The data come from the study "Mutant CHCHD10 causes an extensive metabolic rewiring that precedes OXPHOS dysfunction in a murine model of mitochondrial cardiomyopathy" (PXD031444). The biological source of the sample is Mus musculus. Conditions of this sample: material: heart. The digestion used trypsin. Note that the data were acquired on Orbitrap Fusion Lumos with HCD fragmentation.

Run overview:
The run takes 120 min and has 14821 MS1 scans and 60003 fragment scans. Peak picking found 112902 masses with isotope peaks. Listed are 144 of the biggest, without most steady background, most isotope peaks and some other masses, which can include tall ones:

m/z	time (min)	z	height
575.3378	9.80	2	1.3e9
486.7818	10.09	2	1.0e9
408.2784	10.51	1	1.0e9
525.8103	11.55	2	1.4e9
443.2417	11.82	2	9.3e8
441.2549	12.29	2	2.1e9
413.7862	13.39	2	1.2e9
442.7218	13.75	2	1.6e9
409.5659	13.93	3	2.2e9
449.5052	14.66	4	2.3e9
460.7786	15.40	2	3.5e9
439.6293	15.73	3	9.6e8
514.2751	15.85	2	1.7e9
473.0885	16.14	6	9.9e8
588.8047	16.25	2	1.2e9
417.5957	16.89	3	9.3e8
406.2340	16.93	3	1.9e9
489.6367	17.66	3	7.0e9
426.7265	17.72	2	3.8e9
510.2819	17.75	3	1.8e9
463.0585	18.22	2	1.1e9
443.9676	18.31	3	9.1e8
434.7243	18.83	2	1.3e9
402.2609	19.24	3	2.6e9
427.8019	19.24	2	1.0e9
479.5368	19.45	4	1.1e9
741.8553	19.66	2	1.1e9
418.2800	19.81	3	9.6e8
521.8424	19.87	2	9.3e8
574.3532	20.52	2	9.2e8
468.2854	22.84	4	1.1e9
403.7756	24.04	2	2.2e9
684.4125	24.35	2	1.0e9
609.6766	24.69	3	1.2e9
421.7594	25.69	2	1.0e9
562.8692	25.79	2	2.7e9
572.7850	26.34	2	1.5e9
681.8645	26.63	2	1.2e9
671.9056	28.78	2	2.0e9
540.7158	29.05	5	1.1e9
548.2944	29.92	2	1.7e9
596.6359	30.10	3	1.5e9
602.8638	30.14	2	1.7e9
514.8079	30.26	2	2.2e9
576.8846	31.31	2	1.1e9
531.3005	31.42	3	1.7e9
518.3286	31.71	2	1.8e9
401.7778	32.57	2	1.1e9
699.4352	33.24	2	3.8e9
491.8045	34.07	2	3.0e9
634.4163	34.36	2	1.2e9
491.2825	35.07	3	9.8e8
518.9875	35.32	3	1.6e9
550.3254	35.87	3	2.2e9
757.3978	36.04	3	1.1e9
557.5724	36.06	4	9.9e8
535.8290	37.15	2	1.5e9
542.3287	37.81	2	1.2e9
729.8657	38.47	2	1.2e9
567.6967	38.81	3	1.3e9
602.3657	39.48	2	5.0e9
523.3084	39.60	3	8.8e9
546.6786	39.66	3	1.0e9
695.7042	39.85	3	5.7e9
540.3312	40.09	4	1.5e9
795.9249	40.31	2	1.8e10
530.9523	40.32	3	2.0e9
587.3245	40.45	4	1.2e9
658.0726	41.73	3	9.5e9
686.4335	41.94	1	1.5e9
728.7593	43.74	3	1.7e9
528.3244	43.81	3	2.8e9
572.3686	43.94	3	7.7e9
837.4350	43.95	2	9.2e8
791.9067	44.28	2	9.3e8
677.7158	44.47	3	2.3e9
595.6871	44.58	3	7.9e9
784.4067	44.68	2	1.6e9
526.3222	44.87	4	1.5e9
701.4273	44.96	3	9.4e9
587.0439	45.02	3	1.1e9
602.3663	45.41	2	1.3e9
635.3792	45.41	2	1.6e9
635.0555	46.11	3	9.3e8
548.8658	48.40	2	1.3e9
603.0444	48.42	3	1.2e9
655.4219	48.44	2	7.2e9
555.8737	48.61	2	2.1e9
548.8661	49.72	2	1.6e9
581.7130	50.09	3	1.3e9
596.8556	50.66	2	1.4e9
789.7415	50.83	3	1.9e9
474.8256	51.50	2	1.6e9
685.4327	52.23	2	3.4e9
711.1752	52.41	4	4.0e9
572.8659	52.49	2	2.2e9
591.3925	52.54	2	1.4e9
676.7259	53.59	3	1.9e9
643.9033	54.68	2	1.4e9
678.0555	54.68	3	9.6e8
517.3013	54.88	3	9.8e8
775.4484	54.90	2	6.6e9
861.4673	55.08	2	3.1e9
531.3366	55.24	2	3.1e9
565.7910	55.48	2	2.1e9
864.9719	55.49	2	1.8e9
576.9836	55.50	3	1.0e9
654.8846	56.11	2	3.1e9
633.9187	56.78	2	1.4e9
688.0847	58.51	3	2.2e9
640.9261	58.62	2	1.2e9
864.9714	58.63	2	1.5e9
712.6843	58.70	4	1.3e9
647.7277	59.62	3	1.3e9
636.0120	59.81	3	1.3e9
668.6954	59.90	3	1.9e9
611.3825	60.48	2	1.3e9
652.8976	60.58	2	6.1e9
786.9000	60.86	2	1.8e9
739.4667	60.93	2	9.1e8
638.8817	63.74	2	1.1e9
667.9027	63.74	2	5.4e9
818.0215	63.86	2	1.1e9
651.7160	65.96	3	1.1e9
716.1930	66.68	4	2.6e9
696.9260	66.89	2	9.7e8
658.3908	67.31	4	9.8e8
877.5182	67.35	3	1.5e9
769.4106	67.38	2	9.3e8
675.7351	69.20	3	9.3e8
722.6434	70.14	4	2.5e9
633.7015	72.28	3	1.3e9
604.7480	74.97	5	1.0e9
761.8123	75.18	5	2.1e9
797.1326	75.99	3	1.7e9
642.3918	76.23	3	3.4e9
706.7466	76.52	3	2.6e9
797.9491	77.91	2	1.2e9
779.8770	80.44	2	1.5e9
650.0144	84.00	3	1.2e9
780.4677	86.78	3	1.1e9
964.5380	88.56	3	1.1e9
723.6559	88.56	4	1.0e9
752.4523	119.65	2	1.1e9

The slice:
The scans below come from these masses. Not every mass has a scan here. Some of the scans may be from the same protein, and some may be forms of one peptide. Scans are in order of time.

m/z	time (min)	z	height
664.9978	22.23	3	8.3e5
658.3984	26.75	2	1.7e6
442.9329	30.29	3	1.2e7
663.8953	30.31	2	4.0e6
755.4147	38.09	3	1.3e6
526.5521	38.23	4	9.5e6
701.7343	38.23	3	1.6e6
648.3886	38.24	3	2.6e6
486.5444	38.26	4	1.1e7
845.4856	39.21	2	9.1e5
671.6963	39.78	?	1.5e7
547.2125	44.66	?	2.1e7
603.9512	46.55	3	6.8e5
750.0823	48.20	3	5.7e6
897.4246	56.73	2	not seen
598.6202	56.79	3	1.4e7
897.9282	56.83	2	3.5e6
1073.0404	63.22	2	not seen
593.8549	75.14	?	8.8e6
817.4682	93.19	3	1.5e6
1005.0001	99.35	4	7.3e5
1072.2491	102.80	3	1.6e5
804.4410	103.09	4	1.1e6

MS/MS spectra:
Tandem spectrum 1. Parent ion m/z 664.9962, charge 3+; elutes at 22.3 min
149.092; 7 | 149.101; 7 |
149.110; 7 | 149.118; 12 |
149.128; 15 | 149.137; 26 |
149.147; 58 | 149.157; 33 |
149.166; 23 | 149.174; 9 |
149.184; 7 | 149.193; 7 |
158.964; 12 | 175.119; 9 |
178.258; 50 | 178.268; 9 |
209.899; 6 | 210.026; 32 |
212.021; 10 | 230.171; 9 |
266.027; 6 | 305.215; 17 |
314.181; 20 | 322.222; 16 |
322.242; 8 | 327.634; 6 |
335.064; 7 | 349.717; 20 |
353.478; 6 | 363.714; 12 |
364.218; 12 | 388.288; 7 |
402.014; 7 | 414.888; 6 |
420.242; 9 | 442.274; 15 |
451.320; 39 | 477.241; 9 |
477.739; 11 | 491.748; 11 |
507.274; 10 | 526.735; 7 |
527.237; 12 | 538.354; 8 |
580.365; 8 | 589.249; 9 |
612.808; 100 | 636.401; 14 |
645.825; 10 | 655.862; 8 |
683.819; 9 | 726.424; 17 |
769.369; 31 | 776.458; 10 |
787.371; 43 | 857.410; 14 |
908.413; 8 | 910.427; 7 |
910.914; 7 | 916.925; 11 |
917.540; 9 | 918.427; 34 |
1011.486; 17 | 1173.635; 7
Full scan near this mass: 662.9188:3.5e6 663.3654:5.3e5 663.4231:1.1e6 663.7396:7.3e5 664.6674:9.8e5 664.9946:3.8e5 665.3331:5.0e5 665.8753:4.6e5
First choice: (+304.21)-DSFDGRGPPGPESQSR, probability 0.99
Source protein: Nuclear receptor coactivator 5 (Ncoa5, Q91W39)
Annotation:
- 175.119: y1
- 477.241: y4
- 857.410: y8
- 477.739: y9^2+
- 1011.486: y10
- 612.808: y12^2+
- 787.371: y15^2+
- 420.242: b1
- 507.274: b2
- 769.369: b4
- 491.748: b6^2+
- 645.825: b10^2+
- 305.215: intact tag

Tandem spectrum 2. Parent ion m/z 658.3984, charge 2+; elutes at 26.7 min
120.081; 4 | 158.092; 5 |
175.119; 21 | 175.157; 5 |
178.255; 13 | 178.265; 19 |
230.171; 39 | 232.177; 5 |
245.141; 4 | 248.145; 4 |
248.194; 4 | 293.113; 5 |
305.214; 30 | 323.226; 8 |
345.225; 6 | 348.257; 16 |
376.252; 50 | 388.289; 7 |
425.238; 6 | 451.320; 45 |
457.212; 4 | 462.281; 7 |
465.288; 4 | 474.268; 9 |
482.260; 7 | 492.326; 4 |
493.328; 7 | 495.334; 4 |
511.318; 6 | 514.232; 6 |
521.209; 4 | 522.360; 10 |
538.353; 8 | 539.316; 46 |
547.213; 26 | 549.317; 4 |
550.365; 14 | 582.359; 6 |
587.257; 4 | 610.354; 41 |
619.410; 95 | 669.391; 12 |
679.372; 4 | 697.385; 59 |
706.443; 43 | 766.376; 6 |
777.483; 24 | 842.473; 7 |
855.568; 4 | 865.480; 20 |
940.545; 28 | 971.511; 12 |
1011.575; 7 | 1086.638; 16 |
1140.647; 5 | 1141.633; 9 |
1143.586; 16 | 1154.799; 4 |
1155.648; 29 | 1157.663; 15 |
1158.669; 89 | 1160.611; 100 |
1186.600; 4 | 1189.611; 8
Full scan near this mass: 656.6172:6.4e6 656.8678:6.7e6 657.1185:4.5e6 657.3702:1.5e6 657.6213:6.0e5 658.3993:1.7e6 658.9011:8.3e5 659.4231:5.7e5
First choice: (+304.21)-AYASPAK(+304.21), probability 0.99
Source protein: Glutamine amidotransferase-like class 1 domain-containing protein 1 (Gatd1, Q8BFQ8)
Annotation:
- 451.320: y1
- 522.360: y2
- 619.410: y3
- 706.443: y4
- 777.483: y5
- 940.545: y6
- 376.252: b1
- 539.316: b2
- 610.354: b3
- 697.385: b4
- 865.480: b6
- 679.372: b4-18
- 348.257: a1
- 511.318: a2
- 582.359: a3
- 669.391: a4
- 305.214: intact tag

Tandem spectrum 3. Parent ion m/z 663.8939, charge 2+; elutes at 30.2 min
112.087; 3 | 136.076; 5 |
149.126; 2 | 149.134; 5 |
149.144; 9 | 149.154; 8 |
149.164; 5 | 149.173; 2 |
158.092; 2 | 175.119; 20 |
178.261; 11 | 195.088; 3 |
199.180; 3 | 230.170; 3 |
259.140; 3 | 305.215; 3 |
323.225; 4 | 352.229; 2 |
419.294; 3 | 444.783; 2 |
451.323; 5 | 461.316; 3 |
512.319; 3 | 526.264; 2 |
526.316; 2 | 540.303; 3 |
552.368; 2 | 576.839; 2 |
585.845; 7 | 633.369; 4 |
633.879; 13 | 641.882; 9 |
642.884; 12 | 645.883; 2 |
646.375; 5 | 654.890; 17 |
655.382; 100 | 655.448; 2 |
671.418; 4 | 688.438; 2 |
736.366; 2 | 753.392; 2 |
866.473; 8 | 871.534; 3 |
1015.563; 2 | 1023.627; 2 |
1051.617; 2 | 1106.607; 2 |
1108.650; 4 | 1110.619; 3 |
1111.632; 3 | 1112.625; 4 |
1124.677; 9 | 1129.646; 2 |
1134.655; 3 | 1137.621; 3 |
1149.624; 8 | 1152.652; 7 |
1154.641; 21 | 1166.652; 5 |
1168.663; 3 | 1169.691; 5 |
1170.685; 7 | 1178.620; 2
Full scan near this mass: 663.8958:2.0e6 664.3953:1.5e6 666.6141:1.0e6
First choice: (+304.21)-RLNISYTR, probability 0.99
Source protein: Methylcrotonoyl-CoA carboxylase subunit alpha, mitochondrial (Mccc1, Q99MR8)
Annotation:
- 175.119: y1
- 526.264: y4
- 753.392: y6
- 866.473: y7
- 461.316: b1
- 688.438: b3
- 444.783: b5^2+
- 1051.617: b6
- 526.316: b6^2+
- 1152.652: b7
- 576.839: b7^2+
- 158.092: y1-17
- 259.140: y2-17
- 736.366: y6-17
- 671.418: b3-17
- 871.534: b5-17
- 1134.655: b7-18
- 1023.627: a6
- 1124.677: a7
- 654.890: parent-18^2+
- 655.382: parent-17^2+
- 112.087: imm. R-17
- 136.076: imm. Y
- 305.215: intact tag

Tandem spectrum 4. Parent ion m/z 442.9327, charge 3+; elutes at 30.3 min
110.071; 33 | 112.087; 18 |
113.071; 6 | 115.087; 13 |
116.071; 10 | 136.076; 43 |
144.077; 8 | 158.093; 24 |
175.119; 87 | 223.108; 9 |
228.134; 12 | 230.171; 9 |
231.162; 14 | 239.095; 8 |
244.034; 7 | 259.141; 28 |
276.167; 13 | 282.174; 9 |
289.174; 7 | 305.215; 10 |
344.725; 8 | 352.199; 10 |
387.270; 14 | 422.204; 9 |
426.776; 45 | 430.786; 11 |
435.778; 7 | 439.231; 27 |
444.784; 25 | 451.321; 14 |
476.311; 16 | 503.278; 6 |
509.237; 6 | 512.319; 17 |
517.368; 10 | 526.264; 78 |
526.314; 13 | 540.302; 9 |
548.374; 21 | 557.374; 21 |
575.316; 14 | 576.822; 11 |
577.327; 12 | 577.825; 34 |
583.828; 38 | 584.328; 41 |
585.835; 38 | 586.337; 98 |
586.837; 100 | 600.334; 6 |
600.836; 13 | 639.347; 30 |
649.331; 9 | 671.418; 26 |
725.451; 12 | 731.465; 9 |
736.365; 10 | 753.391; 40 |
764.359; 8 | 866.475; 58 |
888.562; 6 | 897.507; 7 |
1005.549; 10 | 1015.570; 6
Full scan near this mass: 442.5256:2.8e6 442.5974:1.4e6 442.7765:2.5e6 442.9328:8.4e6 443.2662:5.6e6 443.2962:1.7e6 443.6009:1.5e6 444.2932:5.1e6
The same neutral mass as scan 3, at another charge and at about the same time. Recurring here: that scan's b5^2+, b6^2+, y1, y4, y6 and y7.
First choice: (+304.21)-RLNISYTR, probability 0.99
Source protein: Methylcrotonoyl-CoA carboxylase subunit alpha, mitochondrial (Mccc1, Q99MR8)
Annotation:
- 175.119: y1
- 276.167: y2
- 439.231: y3
- 526.264: y4
- 639.347: y5
- 753.391: y6
- 866.475: y7
- 231.162: b1^2+
- 344.725: b3^2+
- 888.562: b5
- 444.784: b5^2+
- 526.314: b6^2+
- 158.093: y1-17
- 259.141: y2-17
- 422.204: y3-17
- 509.237: y4-17
- 736.365: y6-17
- 557.374: b2-17
- 671.418: b3-17
- 435.778: b5-18^2+
- 228.134: internal LN
- 112.087: imm. R-17
- 136.076: imm. Y
- 305.215: intact tag

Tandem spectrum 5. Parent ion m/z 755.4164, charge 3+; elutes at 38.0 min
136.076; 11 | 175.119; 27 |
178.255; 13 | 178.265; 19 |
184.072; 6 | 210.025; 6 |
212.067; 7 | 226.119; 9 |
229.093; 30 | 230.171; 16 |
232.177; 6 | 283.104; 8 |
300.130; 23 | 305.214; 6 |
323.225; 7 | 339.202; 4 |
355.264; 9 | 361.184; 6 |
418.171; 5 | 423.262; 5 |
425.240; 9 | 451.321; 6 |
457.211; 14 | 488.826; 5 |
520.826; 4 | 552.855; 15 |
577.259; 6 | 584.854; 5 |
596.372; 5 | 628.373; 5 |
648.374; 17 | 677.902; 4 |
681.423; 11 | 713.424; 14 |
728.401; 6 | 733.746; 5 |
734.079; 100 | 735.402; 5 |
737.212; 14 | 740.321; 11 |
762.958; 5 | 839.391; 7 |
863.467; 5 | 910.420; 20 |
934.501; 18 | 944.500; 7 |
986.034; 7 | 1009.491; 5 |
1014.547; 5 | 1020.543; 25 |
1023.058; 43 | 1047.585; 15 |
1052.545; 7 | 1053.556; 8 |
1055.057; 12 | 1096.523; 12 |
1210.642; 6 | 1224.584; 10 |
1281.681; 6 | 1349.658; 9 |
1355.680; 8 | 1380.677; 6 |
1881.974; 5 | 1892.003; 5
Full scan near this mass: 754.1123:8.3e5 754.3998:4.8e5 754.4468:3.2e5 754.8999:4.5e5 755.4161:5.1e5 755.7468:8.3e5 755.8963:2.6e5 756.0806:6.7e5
First choice: (+304.21)-K(+304.21)M(+15.99)GVQSVAVYSEADR, probability 0.99
Source protein: Methylcrotonoyl-CoA carboxylase subunit alpha, mitochondrial (Mccc1, Q99MR8)
Annotation:
- 175.119: y1
- 361.184: y3
- 577.259: y5
- 740.321: y6
- 839.391: y7
- 910.420: y8
- 1009.491: y9
- 1096.523: y10
- 1224.584: y11
- 1380.677: y13
- 520.826: b4^2+
- 584.854: b5^2+
- 628.373: b6^2+
- 677.902: b7^2+
- 713.424: b8^2+
- 762.958: b9^2+
- 734.079: parent-64^3+
- 136.076: imm. Y
- 305.214: intact tag

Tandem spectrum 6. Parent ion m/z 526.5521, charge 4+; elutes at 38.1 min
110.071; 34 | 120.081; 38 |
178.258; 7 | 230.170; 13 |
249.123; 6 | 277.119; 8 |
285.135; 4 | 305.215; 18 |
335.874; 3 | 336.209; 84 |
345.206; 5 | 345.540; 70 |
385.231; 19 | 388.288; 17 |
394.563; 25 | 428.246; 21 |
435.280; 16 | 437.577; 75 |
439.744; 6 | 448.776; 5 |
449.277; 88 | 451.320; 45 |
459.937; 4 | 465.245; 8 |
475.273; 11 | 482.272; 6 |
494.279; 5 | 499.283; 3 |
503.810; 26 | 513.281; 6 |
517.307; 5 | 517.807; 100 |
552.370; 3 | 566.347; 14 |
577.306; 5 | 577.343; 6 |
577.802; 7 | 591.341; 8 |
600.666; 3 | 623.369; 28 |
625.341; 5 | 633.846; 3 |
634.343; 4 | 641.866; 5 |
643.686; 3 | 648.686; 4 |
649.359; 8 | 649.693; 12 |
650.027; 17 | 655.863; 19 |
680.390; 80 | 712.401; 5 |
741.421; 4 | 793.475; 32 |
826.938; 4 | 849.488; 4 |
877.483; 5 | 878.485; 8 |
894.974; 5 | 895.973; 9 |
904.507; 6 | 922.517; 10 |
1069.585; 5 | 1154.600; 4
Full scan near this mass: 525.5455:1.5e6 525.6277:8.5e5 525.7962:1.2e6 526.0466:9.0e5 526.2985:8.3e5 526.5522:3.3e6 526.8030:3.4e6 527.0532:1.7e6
First choice: (+304.21)-C(+57.02)K(+304.21)HFELGGDK(+304.21), probability 0.99
Source protein: Large ribosomal subunit protein eL42 (Rpl36a, P83882)
Annotation:
- 451.320: y1
- 566.347: y2
- 623.369: y3
- 680.390: y4
- 793.475: y5
- 922.517: y6
- 1069.585: y7
- 465.245: b1
- 449.277: b2^2+
- 517.807: b3^2+
- 345.540: b3^3+
- 591.341: b4^2+
- 394.563: b4^3+
- 655.863: b5^2+
- 437.577: b5^3+
- 712.401: b6^2+
- 475.273: b6^3+
- 494.279: b7^3+
- 513.281: b8^3+
- 826.938: b9^2+
- 904.507: y6-18
- 249.123: internal FE-28
- 277.119: internal FE
- 285.135: internal HF
- 110.071: imm. H
- 120.081: imm. F
- 305.215: intact tag

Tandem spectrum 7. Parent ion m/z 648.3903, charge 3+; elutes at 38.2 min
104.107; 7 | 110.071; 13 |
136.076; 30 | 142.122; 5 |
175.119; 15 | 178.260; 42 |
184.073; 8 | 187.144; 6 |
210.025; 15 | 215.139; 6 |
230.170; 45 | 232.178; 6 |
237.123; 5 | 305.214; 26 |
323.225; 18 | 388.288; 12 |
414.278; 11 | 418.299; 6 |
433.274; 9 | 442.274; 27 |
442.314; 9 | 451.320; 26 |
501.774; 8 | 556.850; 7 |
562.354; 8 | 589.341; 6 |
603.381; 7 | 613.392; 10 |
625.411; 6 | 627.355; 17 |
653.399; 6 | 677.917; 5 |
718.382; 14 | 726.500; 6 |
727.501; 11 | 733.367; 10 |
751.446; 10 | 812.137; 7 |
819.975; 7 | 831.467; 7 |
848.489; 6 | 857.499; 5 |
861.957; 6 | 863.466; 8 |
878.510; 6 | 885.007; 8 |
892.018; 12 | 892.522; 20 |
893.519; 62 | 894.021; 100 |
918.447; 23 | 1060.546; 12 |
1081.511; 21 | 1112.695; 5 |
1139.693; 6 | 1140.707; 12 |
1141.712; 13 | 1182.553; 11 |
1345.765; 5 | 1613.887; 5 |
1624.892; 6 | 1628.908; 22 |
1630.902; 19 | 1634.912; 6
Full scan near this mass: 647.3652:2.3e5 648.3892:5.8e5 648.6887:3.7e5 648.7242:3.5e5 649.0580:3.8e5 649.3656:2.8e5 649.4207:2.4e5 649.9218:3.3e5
First choice: (+304.21)-HFELGGDK(+304.21)K(+304.21), probability 0.99
Source protein: Large ribosomal subunit protein eL42 (Rpl36a, P83882)
Annotation:
- 451.320: y1
- 442.314: y2^2+
- 1112.695: y5
- 556.850: y5^2+
- 613.392: y6^2+
- 677.917: y7^2+
- 751.446: y8^2+
- 442.274: b1
- 589.341: b2
- 718.382: b3
- 831.467: b4
- 1060.546: b7
- 414.278: a1
- 110.071: imm. H
- 305.214: intact tag

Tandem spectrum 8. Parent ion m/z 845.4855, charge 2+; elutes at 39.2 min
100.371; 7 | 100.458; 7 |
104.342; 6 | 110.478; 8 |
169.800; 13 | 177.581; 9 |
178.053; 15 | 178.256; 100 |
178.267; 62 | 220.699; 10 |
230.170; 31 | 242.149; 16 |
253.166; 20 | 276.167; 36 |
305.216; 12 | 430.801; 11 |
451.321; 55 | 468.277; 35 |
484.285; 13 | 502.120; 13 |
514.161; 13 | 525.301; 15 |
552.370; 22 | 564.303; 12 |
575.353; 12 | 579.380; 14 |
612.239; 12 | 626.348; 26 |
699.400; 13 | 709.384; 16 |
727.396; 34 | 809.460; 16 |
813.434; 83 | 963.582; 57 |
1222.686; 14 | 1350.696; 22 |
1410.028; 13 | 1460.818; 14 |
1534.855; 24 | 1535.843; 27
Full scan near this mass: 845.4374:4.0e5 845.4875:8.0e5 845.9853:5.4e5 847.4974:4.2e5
First choice: (+304.21)-YGTTPGGSITK(+304.21), probability 0.99
Source protein: Methylcrotonoyl-CoA carboxylase subunit alpha, mitochondrial (Mccc1, Q99MR8)
Annotation:
- 451.321: y1
- 552.370: y2
- 963.582: y7
- 468.277: b1
- 525.301: b2
- 626.348: b3
- 727.396: b4
- 709.384: b4-18
- 699.400: a4
- 305.216: intact tag

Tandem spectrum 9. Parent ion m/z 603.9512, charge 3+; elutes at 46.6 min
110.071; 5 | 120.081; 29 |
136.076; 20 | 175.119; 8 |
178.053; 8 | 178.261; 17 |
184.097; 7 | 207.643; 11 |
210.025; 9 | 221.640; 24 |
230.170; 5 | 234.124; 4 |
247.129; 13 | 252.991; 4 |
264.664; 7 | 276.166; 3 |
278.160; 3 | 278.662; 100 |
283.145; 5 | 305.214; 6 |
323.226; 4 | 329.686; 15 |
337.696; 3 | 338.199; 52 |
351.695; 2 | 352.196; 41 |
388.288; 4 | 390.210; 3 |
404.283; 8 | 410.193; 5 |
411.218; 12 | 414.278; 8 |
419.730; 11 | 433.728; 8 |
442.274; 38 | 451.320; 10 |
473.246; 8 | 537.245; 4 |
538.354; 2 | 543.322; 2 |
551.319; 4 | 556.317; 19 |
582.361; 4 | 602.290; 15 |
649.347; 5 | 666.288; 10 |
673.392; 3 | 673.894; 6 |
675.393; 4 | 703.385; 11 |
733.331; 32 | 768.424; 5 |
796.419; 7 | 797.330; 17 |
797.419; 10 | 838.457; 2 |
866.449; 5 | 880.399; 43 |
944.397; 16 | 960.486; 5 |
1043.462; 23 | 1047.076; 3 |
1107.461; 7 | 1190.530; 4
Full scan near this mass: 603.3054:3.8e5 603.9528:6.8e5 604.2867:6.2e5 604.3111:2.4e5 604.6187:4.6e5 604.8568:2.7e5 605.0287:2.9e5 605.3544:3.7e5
First choice: (+304.21)-HNFYFMEM(+15.99)NTR, probability 0.99
Source protein: Methylcrotonoyl-CoA carboxylase subunit alpha, mitochondrial (Mccc1, Q99MR8)
Annotation:
- 175.119: y1
- 276.166: y2
- 390.210: y3
- 537.245: y4
- 666.288: y5
- 797.330: y6
- 944.397: y7
- 1107.461: y8
- 442.274: b1
- 221.640: b1^2+
- 556.317: b2
- 278.662: b2^2+
- 703.385: b3
- 352.196: b3^2+
- 866.449: b4
- 433.728: b4^2+
- 473.246: y4-64
- 602.290: y5-64
- 733.331: y6-64
- 880.399: y7-64
- 1043.462: y8-64
- 1190.530: y9-64
- 414.278: a1
- 675.393: a3
- 838.457: a4
- 110.071: imm. H
- 120.081: imm. F
- 136.076: imm. Y
- 305.214: intact tag

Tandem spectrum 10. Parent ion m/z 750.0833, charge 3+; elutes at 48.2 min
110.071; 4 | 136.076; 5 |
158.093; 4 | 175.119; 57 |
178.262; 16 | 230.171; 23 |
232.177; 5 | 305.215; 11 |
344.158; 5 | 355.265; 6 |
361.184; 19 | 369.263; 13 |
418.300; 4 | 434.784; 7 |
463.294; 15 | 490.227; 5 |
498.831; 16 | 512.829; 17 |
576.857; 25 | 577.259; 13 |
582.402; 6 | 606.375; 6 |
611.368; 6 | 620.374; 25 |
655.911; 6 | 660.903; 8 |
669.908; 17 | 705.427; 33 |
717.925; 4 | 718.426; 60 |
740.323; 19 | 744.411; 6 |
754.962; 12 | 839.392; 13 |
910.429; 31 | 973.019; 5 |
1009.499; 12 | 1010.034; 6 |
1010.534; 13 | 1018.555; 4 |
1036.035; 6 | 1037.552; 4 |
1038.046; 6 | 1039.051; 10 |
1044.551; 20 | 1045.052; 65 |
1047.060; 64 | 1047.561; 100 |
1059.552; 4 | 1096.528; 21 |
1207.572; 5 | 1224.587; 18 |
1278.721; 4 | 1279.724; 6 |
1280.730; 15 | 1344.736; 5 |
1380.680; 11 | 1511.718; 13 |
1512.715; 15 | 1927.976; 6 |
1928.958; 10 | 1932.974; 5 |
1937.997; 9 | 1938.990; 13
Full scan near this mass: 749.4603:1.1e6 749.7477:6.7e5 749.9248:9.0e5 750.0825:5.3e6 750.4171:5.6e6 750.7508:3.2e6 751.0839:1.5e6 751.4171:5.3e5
Compared with scan 5, this peptide measures about 16.00 Da lighter. Shared peaks include scan 5's y5, y6, y7, y8, y9, y10, y11 and y13. Shifted by that mass, divided by the ion's charge: scan 5's b4^2+ to 512.829, b5^2+ to 576.857, b6^2+ to 620.374, b7^2+ to 669.908, b8^2+ to 705.427.
First choice: (+304.21)-K(+304.21)MGVQSVAVYSEADR, probability 0.99
Source protein: Methylcrotonoyl-CoA carboxylase subunit alpha, mitochondrial (Mccc1, Q99MR8)
Annotation:
- 175.119: y1
- 361.184: y3
- 490.227: y4
- 577.259: y5
- 740.323: y6
- 839.392: y7
- 910.429: y8
- 1009.499: y9
- 1096.528: y10
- 1224.587: y11
- 1380.680: y13
- 1511.718: y14
- 369.263: b1^2+
- 434.784: b2^2+
- 463.294: b3^2+
- 512.829: b4^2+
- 576.857: b5^2+
- 620.374: b6^2+
- 669.908: b7^2+
- 705.427: b8^2+
- 754.962: b9^2+
- 158.093: y1-17
- 344.158: y3-17
- 1207.572: y11-17
- 611.368: b6-18^2+
- 660.903: b7-18^2+
- 744.411: parent-17^3+
- 136.076: imm. Y
- 305.215: intact tag
- 1512.715: y14 13C

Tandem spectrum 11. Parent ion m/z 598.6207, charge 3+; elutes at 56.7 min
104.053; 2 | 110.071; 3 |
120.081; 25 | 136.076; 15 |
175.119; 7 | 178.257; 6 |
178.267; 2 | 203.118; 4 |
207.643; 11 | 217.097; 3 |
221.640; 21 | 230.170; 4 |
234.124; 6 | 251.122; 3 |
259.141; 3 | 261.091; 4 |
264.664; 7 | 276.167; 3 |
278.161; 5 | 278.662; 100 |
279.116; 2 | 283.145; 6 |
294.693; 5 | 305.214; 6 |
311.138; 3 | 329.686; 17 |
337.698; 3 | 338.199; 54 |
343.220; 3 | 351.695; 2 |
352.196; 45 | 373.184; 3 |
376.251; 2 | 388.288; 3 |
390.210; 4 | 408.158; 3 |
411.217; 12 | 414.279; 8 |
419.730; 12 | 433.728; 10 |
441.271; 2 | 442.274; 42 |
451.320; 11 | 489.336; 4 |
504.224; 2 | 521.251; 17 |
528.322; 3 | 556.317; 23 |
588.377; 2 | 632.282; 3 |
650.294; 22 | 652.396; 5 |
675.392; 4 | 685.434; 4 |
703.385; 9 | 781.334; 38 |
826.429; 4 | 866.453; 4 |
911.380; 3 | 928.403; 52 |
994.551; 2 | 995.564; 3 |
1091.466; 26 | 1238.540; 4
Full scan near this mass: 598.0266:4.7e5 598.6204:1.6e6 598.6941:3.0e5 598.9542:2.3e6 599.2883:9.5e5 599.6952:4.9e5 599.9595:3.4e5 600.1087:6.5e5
Against scan 9, the neutral mass is about 15.99 Da lighter. The peaks in common include that scan's b2^2+, b3, b3^2+, b4, b4^2+, y1, y2 and y3. Moved by the same mass: scan 9's y4 to 521.251, y5 to 650.294, y6 to 781.334, y7 to 928.403, y8 to 1091.466.
First choice: (+304.21)-HNFYFMEMNTR, probability 0.99
Source protein: Methylcrotonoyl-CoA carboxylase subunit alpha, mitochondrial (Mccc1, Q99MR8)
Annotation:
- 175.119: y1
- 276.167: y2
- 390.210: y3
- 521.251: y4
- 650.294: y5
- 781.334: y6
- 928.403: y7
- 1091.466: y8
- 1238.540: y9
- 442.274: b1
- 221.640: b1^2+
- 556.317: b2
- 278.662: b2^2+
- 703.385: b3
- 352.196: b3^2+
- 866.453: b4
- 433.728: b4^2+
- 259.141: y2-17
- 373.184: y3-17
- 504.224: y4-17
- 632.282: y5-18
- 911.380: y7-17
- 414.279: a1
- 528.322: a2
- 675.392: a3
- 251.122: internal FM-28
- 261.091: internal ME
- 279.116: internal FM
- 283.145: internal FY-28
- 311.138: internal FY
- 408.158: internal FME
- 104.053: imm. M
- 110.071: imm. H
- 120.081: imm. F
- 136.076: imm. Y
- 305.214: intact tag

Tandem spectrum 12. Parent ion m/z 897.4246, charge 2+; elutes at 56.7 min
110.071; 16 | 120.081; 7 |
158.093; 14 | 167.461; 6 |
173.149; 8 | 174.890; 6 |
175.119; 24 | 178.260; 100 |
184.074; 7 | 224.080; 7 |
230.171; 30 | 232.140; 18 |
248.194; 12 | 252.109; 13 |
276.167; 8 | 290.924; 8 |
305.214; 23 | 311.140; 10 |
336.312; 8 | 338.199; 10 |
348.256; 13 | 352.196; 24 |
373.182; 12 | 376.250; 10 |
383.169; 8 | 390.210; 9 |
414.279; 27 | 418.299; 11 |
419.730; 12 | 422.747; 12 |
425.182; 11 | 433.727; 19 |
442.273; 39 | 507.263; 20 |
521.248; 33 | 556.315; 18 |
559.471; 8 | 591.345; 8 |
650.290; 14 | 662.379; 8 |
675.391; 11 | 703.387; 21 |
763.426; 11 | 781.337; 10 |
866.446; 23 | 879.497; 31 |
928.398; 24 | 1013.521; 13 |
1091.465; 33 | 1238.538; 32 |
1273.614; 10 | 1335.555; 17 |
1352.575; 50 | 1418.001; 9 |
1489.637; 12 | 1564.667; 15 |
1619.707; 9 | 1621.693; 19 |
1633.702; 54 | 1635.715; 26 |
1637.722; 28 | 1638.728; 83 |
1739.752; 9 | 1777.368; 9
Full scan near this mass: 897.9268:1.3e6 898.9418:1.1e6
The same neutral mass as scan 11, at another charge and at about the same time. Recurring here: that scan's y2, y3, y4, y5, y6, y7, y8 and y9.
First choice: (+304.21)-HNFYFMEMNTR, probability 0.99
Source protein: Methylcrotonoyl-CoA carboxylase subunit alpha, mitochondrial (Mccc1, Q99MR8)
Annotation:
- 175.119: y1
- 276.167: y2
- 390.210: y3
- 521.248: y4
- 650.290: y5
- 781.337: y6
- 928.398: y7
- 1091.465: y8
- 1238.538: y9
- 1352.575: y10
- 442.273: b1
- 556.315: b2
- 703.387: b3
- 866.446: b4
- 1013.521: b5
- 507.263: b5^2+
- 1273.614: b7
- 1619.707: b10
- 158.093: y1-17
- 373.182: y3-17
- 1335.555: y10-17
- 414.279: a1
- 675.391: a3
- 311.140: internal FY
- 425.182: internal NFY
- 110.071: imm. H
- 120.081: imm. F
- 305.214: intact tag

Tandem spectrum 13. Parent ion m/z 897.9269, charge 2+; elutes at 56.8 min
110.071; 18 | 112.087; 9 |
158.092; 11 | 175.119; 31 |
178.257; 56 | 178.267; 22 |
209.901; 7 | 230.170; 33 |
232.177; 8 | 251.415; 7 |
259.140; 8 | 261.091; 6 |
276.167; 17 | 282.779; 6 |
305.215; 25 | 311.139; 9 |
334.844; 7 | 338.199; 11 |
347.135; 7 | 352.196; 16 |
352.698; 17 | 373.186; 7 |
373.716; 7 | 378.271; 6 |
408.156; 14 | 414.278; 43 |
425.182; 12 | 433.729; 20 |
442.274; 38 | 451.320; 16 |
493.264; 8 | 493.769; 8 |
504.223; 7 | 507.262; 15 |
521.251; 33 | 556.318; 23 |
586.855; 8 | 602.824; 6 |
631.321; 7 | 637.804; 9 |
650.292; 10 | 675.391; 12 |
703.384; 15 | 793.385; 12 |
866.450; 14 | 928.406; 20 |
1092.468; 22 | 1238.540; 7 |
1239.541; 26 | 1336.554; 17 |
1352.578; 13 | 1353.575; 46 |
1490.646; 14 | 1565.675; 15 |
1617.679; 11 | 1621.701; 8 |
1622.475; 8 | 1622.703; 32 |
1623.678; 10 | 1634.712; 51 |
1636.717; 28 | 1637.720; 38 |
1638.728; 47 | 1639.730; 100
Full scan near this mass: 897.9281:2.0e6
First choice: (+304.21)-HNFYFMEMNTR selected as M+1, probability 0.99
Source protein: Methylcrotonoyl-CoA carboxylase subunit alpha, mitochondrial (Mccc1, Q99MR8)
Annotation:
- 175.119: y1
- 276.167: y2
- 521.251: y4
- 650.292: y5
- 928.406: y7
- 1238.540: y9
- 1352.578: y10
- 442.274: b1
- 556.318: b2
- 703.384: b3
- 866.450: b4
- 507.262: b5^2+
- 158.092: y1-17
- 259.140: y2-17
- 373.186: y3-17
- 504.223: y4-17
- 414.278: a1
- 675.391: a3
- 408.156: internal FME
- 425.182: internal NFY
- 110.071: imm. H
- 112.087: imm. R-17
- 305.215: intact tag
- 1239.541: y9 13C
- 1353.575: y10 13C

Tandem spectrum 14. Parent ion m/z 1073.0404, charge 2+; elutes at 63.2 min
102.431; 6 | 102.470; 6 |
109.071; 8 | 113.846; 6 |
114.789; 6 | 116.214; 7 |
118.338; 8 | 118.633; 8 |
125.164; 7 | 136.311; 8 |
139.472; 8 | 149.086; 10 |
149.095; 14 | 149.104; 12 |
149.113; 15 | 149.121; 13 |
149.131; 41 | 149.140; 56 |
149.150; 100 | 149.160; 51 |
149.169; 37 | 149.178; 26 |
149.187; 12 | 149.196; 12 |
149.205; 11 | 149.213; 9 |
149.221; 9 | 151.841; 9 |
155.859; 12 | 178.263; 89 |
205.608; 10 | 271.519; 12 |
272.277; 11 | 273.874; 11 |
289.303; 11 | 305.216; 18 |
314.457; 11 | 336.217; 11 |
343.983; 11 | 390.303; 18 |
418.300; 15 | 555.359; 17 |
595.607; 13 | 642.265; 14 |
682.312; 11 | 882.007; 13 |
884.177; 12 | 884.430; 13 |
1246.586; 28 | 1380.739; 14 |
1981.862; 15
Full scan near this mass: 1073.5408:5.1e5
First choice: (+304.21)-LHTQDQFSPFSFSSGR, probability 0.90
Source protein: Methylcrotonoyl-CoA carboxylase subunit alpha, mitochondrial (Mccc1, Q99MR8)
Annotation:
- 884.430: y8
- 1246.586: y11
- 418.300: b1
- 555.359: b2
- 390.303: a1
- 305.216: intact tag

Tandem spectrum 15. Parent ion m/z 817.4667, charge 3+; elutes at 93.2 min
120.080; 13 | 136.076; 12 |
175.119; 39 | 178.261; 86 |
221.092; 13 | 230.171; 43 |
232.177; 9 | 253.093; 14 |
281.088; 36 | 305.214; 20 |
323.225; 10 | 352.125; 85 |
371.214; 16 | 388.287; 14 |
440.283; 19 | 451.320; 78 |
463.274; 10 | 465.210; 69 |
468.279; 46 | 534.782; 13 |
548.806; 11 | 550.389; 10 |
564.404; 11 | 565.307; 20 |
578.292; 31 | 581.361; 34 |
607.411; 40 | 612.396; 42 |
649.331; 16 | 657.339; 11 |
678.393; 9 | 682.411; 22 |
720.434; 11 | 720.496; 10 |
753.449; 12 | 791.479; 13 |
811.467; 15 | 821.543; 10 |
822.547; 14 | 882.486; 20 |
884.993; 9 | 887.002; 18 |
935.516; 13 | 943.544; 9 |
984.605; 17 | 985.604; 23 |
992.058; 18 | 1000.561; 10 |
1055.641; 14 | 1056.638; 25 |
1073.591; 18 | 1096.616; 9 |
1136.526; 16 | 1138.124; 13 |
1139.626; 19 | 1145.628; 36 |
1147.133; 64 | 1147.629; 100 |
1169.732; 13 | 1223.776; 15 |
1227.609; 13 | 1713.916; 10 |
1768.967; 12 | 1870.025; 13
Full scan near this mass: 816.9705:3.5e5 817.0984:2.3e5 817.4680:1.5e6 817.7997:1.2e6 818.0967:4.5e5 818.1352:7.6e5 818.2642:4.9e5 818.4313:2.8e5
First choice: (+304.21)-YLTAEETDK(+304.21)IINYLR, probability 0.99
Source protein: Nuclear receptor coactivator 5 (Ncoa5, Q91W39)
Annotation:
- 175.119: y1
- 565.307: y4
- 678.393: y5
- 791.479: y6
- 1223.776: y7
- 612.396: y7^2+
- 720.434: y9^2+
- 1768.967: y12
- 884.993: y12^2+
- 1870.025: y13
- 935.516: y13^2+
- 992.058: y14^2+
- 468.279: b1
- 581.361: b2
- 682.411: b3
- 753.449: b4
- 882.486: b5
- 1227.609: b8
- 887.002: b10^2+
- 943.544: b11^2+
- 1000.561: b12^2+
- 1073.591: b13-17^2+
- 440.283: a1
- 811.467: parent-18^3+
- 136.076: imm. Y
- 305.214: intact tag

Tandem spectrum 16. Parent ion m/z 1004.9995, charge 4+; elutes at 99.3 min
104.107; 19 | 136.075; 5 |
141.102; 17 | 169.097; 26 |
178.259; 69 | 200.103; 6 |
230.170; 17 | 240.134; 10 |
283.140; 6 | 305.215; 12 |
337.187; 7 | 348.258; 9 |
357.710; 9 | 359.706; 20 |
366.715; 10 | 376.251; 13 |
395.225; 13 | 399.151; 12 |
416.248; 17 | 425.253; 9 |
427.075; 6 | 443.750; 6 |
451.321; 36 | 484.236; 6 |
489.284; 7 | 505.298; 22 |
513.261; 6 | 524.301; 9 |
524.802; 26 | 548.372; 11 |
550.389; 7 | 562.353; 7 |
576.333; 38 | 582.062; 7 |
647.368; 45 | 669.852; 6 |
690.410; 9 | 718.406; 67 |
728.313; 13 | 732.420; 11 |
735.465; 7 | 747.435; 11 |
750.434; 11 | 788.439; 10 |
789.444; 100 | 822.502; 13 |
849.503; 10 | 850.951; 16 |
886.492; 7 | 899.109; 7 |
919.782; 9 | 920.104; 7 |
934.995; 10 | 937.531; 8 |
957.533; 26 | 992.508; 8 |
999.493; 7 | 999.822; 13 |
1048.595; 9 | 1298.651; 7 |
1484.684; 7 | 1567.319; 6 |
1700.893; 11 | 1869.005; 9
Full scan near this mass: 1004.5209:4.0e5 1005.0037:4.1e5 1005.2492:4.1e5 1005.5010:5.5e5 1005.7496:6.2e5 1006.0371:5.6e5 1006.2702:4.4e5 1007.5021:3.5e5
First choice: none found
Some peaks fit a peptide that may have been co-isolated: (+304.21)-GSITSVQAIYVPADDLTDPAPATTFAHLDATTVLSR (4+), giving b3 562.353, y7 747.435, b5 750.434, b6 849.503, b8 1048.595, y16 1700.893

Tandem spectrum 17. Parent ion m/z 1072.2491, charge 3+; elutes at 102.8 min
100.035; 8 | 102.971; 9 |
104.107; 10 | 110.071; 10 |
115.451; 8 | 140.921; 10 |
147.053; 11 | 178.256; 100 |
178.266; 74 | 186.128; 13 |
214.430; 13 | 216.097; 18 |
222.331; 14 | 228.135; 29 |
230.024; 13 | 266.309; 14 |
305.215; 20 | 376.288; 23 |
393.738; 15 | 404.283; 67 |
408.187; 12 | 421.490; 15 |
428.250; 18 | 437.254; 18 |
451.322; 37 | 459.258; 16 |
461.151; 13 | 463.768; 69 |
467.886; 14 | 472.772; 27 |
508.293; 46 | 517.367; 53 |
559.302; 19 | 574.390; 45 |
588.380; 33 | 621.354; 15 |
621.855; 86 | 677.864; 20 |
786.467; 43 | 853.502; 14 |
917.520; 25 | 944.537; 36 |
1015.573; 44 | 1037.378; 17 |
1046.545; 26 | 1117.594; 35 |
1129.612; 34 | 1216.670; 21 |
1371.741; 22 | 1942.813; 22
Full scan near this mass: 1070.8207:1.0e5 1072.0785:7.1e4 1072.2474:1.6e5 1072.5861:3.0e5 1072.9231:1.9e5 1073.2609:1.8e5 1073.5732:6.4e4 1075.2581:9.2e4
First choice: (+304.21)-VLGPDSAANLELINTWVAENTNHK(+304.21), probability 0.99
Source protein: Plasma protease C1 inhibitor (Serping1, P97290)
Annotation:
- 451.322: y1
- 588.380: y2
- 917.520: y5
- 459.258: y5^2+
- 1046.545: y6
- 1117.594: y7
- 559.302: y7^2+
- 1216.670: y8
- 404.283: b1
- 517.367: b2
- 574.390: b3
- 786.467: b5
- 944.537: b7
- 1015.573: b8
- 1129.612: b9
- 1371.741: b11
- 376.288: a1
- 216.097: internal NT
- 228.135: internal NL
- 110.071: imm. H
- 305.215: intact tag

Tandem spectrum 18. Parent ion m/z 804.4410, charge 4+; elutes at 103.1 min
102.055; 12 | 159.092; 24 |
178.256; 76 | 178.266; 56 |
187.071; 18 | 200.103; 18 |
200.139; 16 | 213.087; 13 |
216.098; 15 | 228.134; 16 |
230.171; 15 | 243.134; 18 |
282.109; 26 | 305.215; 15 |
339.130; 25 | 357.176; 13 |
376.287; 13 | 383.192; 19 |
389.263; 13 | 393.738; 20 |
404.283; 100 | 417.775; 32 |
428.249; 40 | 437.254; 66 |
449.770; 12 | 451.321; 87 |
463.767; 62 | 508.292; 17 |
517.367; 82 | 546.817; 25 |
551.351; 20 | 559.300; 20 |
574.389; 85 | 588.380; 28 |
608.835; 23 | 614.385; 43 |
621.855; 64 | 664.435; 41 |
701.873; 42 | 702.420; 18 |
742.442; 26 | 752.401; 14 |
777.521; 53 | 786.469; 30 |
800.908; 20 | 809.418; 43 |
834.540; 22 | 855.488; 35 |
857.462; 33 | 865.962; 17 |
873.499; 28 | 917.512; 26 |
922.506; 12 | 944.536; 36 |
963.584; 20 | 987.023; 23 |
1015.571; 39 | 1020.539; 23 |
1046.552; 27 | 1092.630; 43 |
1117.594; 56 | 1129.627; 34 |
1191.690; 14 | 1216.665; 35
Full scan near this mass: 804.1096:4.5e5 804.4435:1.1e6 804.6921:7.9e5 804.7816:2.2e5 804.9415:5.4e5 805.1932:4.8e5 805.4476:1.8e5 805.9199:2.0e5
Same neutral mass as scan 17, at another charge and at about the same time. Shared peaks include that scan's b9, y1, y2, y5, y6, y7, y7^2+ and y8.
First choice: (+304.21)-VLGPDSAANLELINTWVAENTNHK(+304.21), probability 0.99
Source protein: Plasma protease C1 inhibitor (Serping1, P97290)
Annotation:
- 451.321: y1
- 588.380: y2
- 702.420: y3
- 917.512: y5
- 1046.552: y6
- 1117.594: y7
- 559.300: y7^2+
- 1216.665: y8
- 608.835: y8^2+
- 701.873: y9^2+
- 752.401: y10^2+
- 809.418: y11^2+
- 865.962: y12^2+
- 922.506: y13^2+
- 987.023: y14^2+
- 404.283: b1
- 517.367: b2
- 574.389: b3
- 786.469: b5
- 873.499: b6
- 944.536: b7
- 1015.571: b8
- 1129.627: b9
- 800.908: y11-17^2+
- 855.488: b6-18
- 376.287: a1
- 200.139: internal NL-28
- 213.087: internal PD
- 216.098: internal NT
- 228.134: internal NL
- 243.134: internal LE
- 357.176: internal NLE
- 383.192: internal LGPD
- 102.055: imm. E
- 159.092: imm. W
- 305.215: intact tag

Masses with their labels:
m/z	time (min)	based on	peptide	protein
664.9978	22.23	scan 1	(+304.21)-DSFDGRGPPGPESQSR	Ncoa5
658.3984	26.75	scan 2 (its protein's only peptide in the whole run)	(+304.21)-AYASPAK(+304.21)	Gatd1 (rests on one peptide)
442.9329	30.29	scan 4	(+304.21)-RLNISYTR	Mccc1
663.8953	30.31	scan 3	(+304.21)-RLNISYTR	Mccc1
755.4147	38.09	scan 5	(+304.21)-K(+304.21)M(+15.99)GVQSVAVYSEADR	Mccc1
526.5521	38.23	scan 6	(+304.21)-C(+57.02)K(+304.21)HFELGGDK(+304.21)	Rpl36a
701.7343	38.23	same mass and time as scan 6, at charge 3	(+304.21)-C(+57.02)K(+304.21)HFELGGDK(+304.21)	Rpl36a
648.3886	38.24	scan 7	(+304.21)-HFELGGDK(+304.21)K(+304.21)	Rpl36a
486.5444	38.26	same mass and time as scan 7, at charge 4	(+304.21)-HFELGGDK(+304.21)K(+304.21)	Rpl36a
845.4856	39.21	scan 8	(+304.21)-YGTTPGGSITK(+304.21)	Mccc1
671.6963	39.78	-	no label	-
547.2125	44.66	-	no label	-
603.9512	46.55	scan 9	(+304.21)-HNFYFMEM(+15.99)NTR	Mccc1
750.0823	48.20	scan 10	(+304.21)-K(+304.21)MGVQSVAVYSEADR	Mccc1
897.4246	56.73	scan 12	(+304.21)-HNFYFMEMNTR	Mccc1
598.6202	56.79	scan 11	(+304.21)-HNFYFMEMNTR	Mccc1
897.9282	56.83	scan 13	(+304.21)-HNFYFMEMNTR selected as M+1	Mccc1
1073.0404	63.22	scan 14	(+304.21)-LHTQDQFSPFSFSSGR	Mccc1
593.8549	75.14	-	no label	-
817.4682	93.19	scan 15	(+304.21)-YLTAEETDK(+304.21)IINYLR	Ncoa5
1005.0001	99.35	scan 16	no label	-
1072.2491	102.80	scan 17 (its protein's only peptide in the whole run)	(+304.21)-VLGPDSAANLELINTWVAENTNHK(+304.21)	Serping1 (rests on one peptide)
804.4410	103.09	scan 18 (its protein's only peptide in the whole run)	(+304.21)-VLGPDSAANLELINTWVAENTNHK(+304.21)	Serping1 (rests on one peptide)

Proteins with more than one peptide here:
- Scans 1 and 15: 2 peptides of Nuclear receptor coactivator 5 (Ncoa5, Q91W39). These scans cover residues 150-165 and 354-368 of its 579 residues.
- Scans 3, 4, 5, 8, 9, 10, 11, 12, 13 and 14: 5 peptides of Methylcrotonoyl-CoA carboxylase subunit alpha, mitochondrial (Mccc1, Q99MR8). These scans cover residues 37-47, 66-80, 325-335 and 524-547 of its 717 residues.
- Scans 6 and 7: 2 peptides of Large ribosomal subunit protein eL42 (Rpl36a, P83882). These scans cover residues 88-98 of its 106 residues.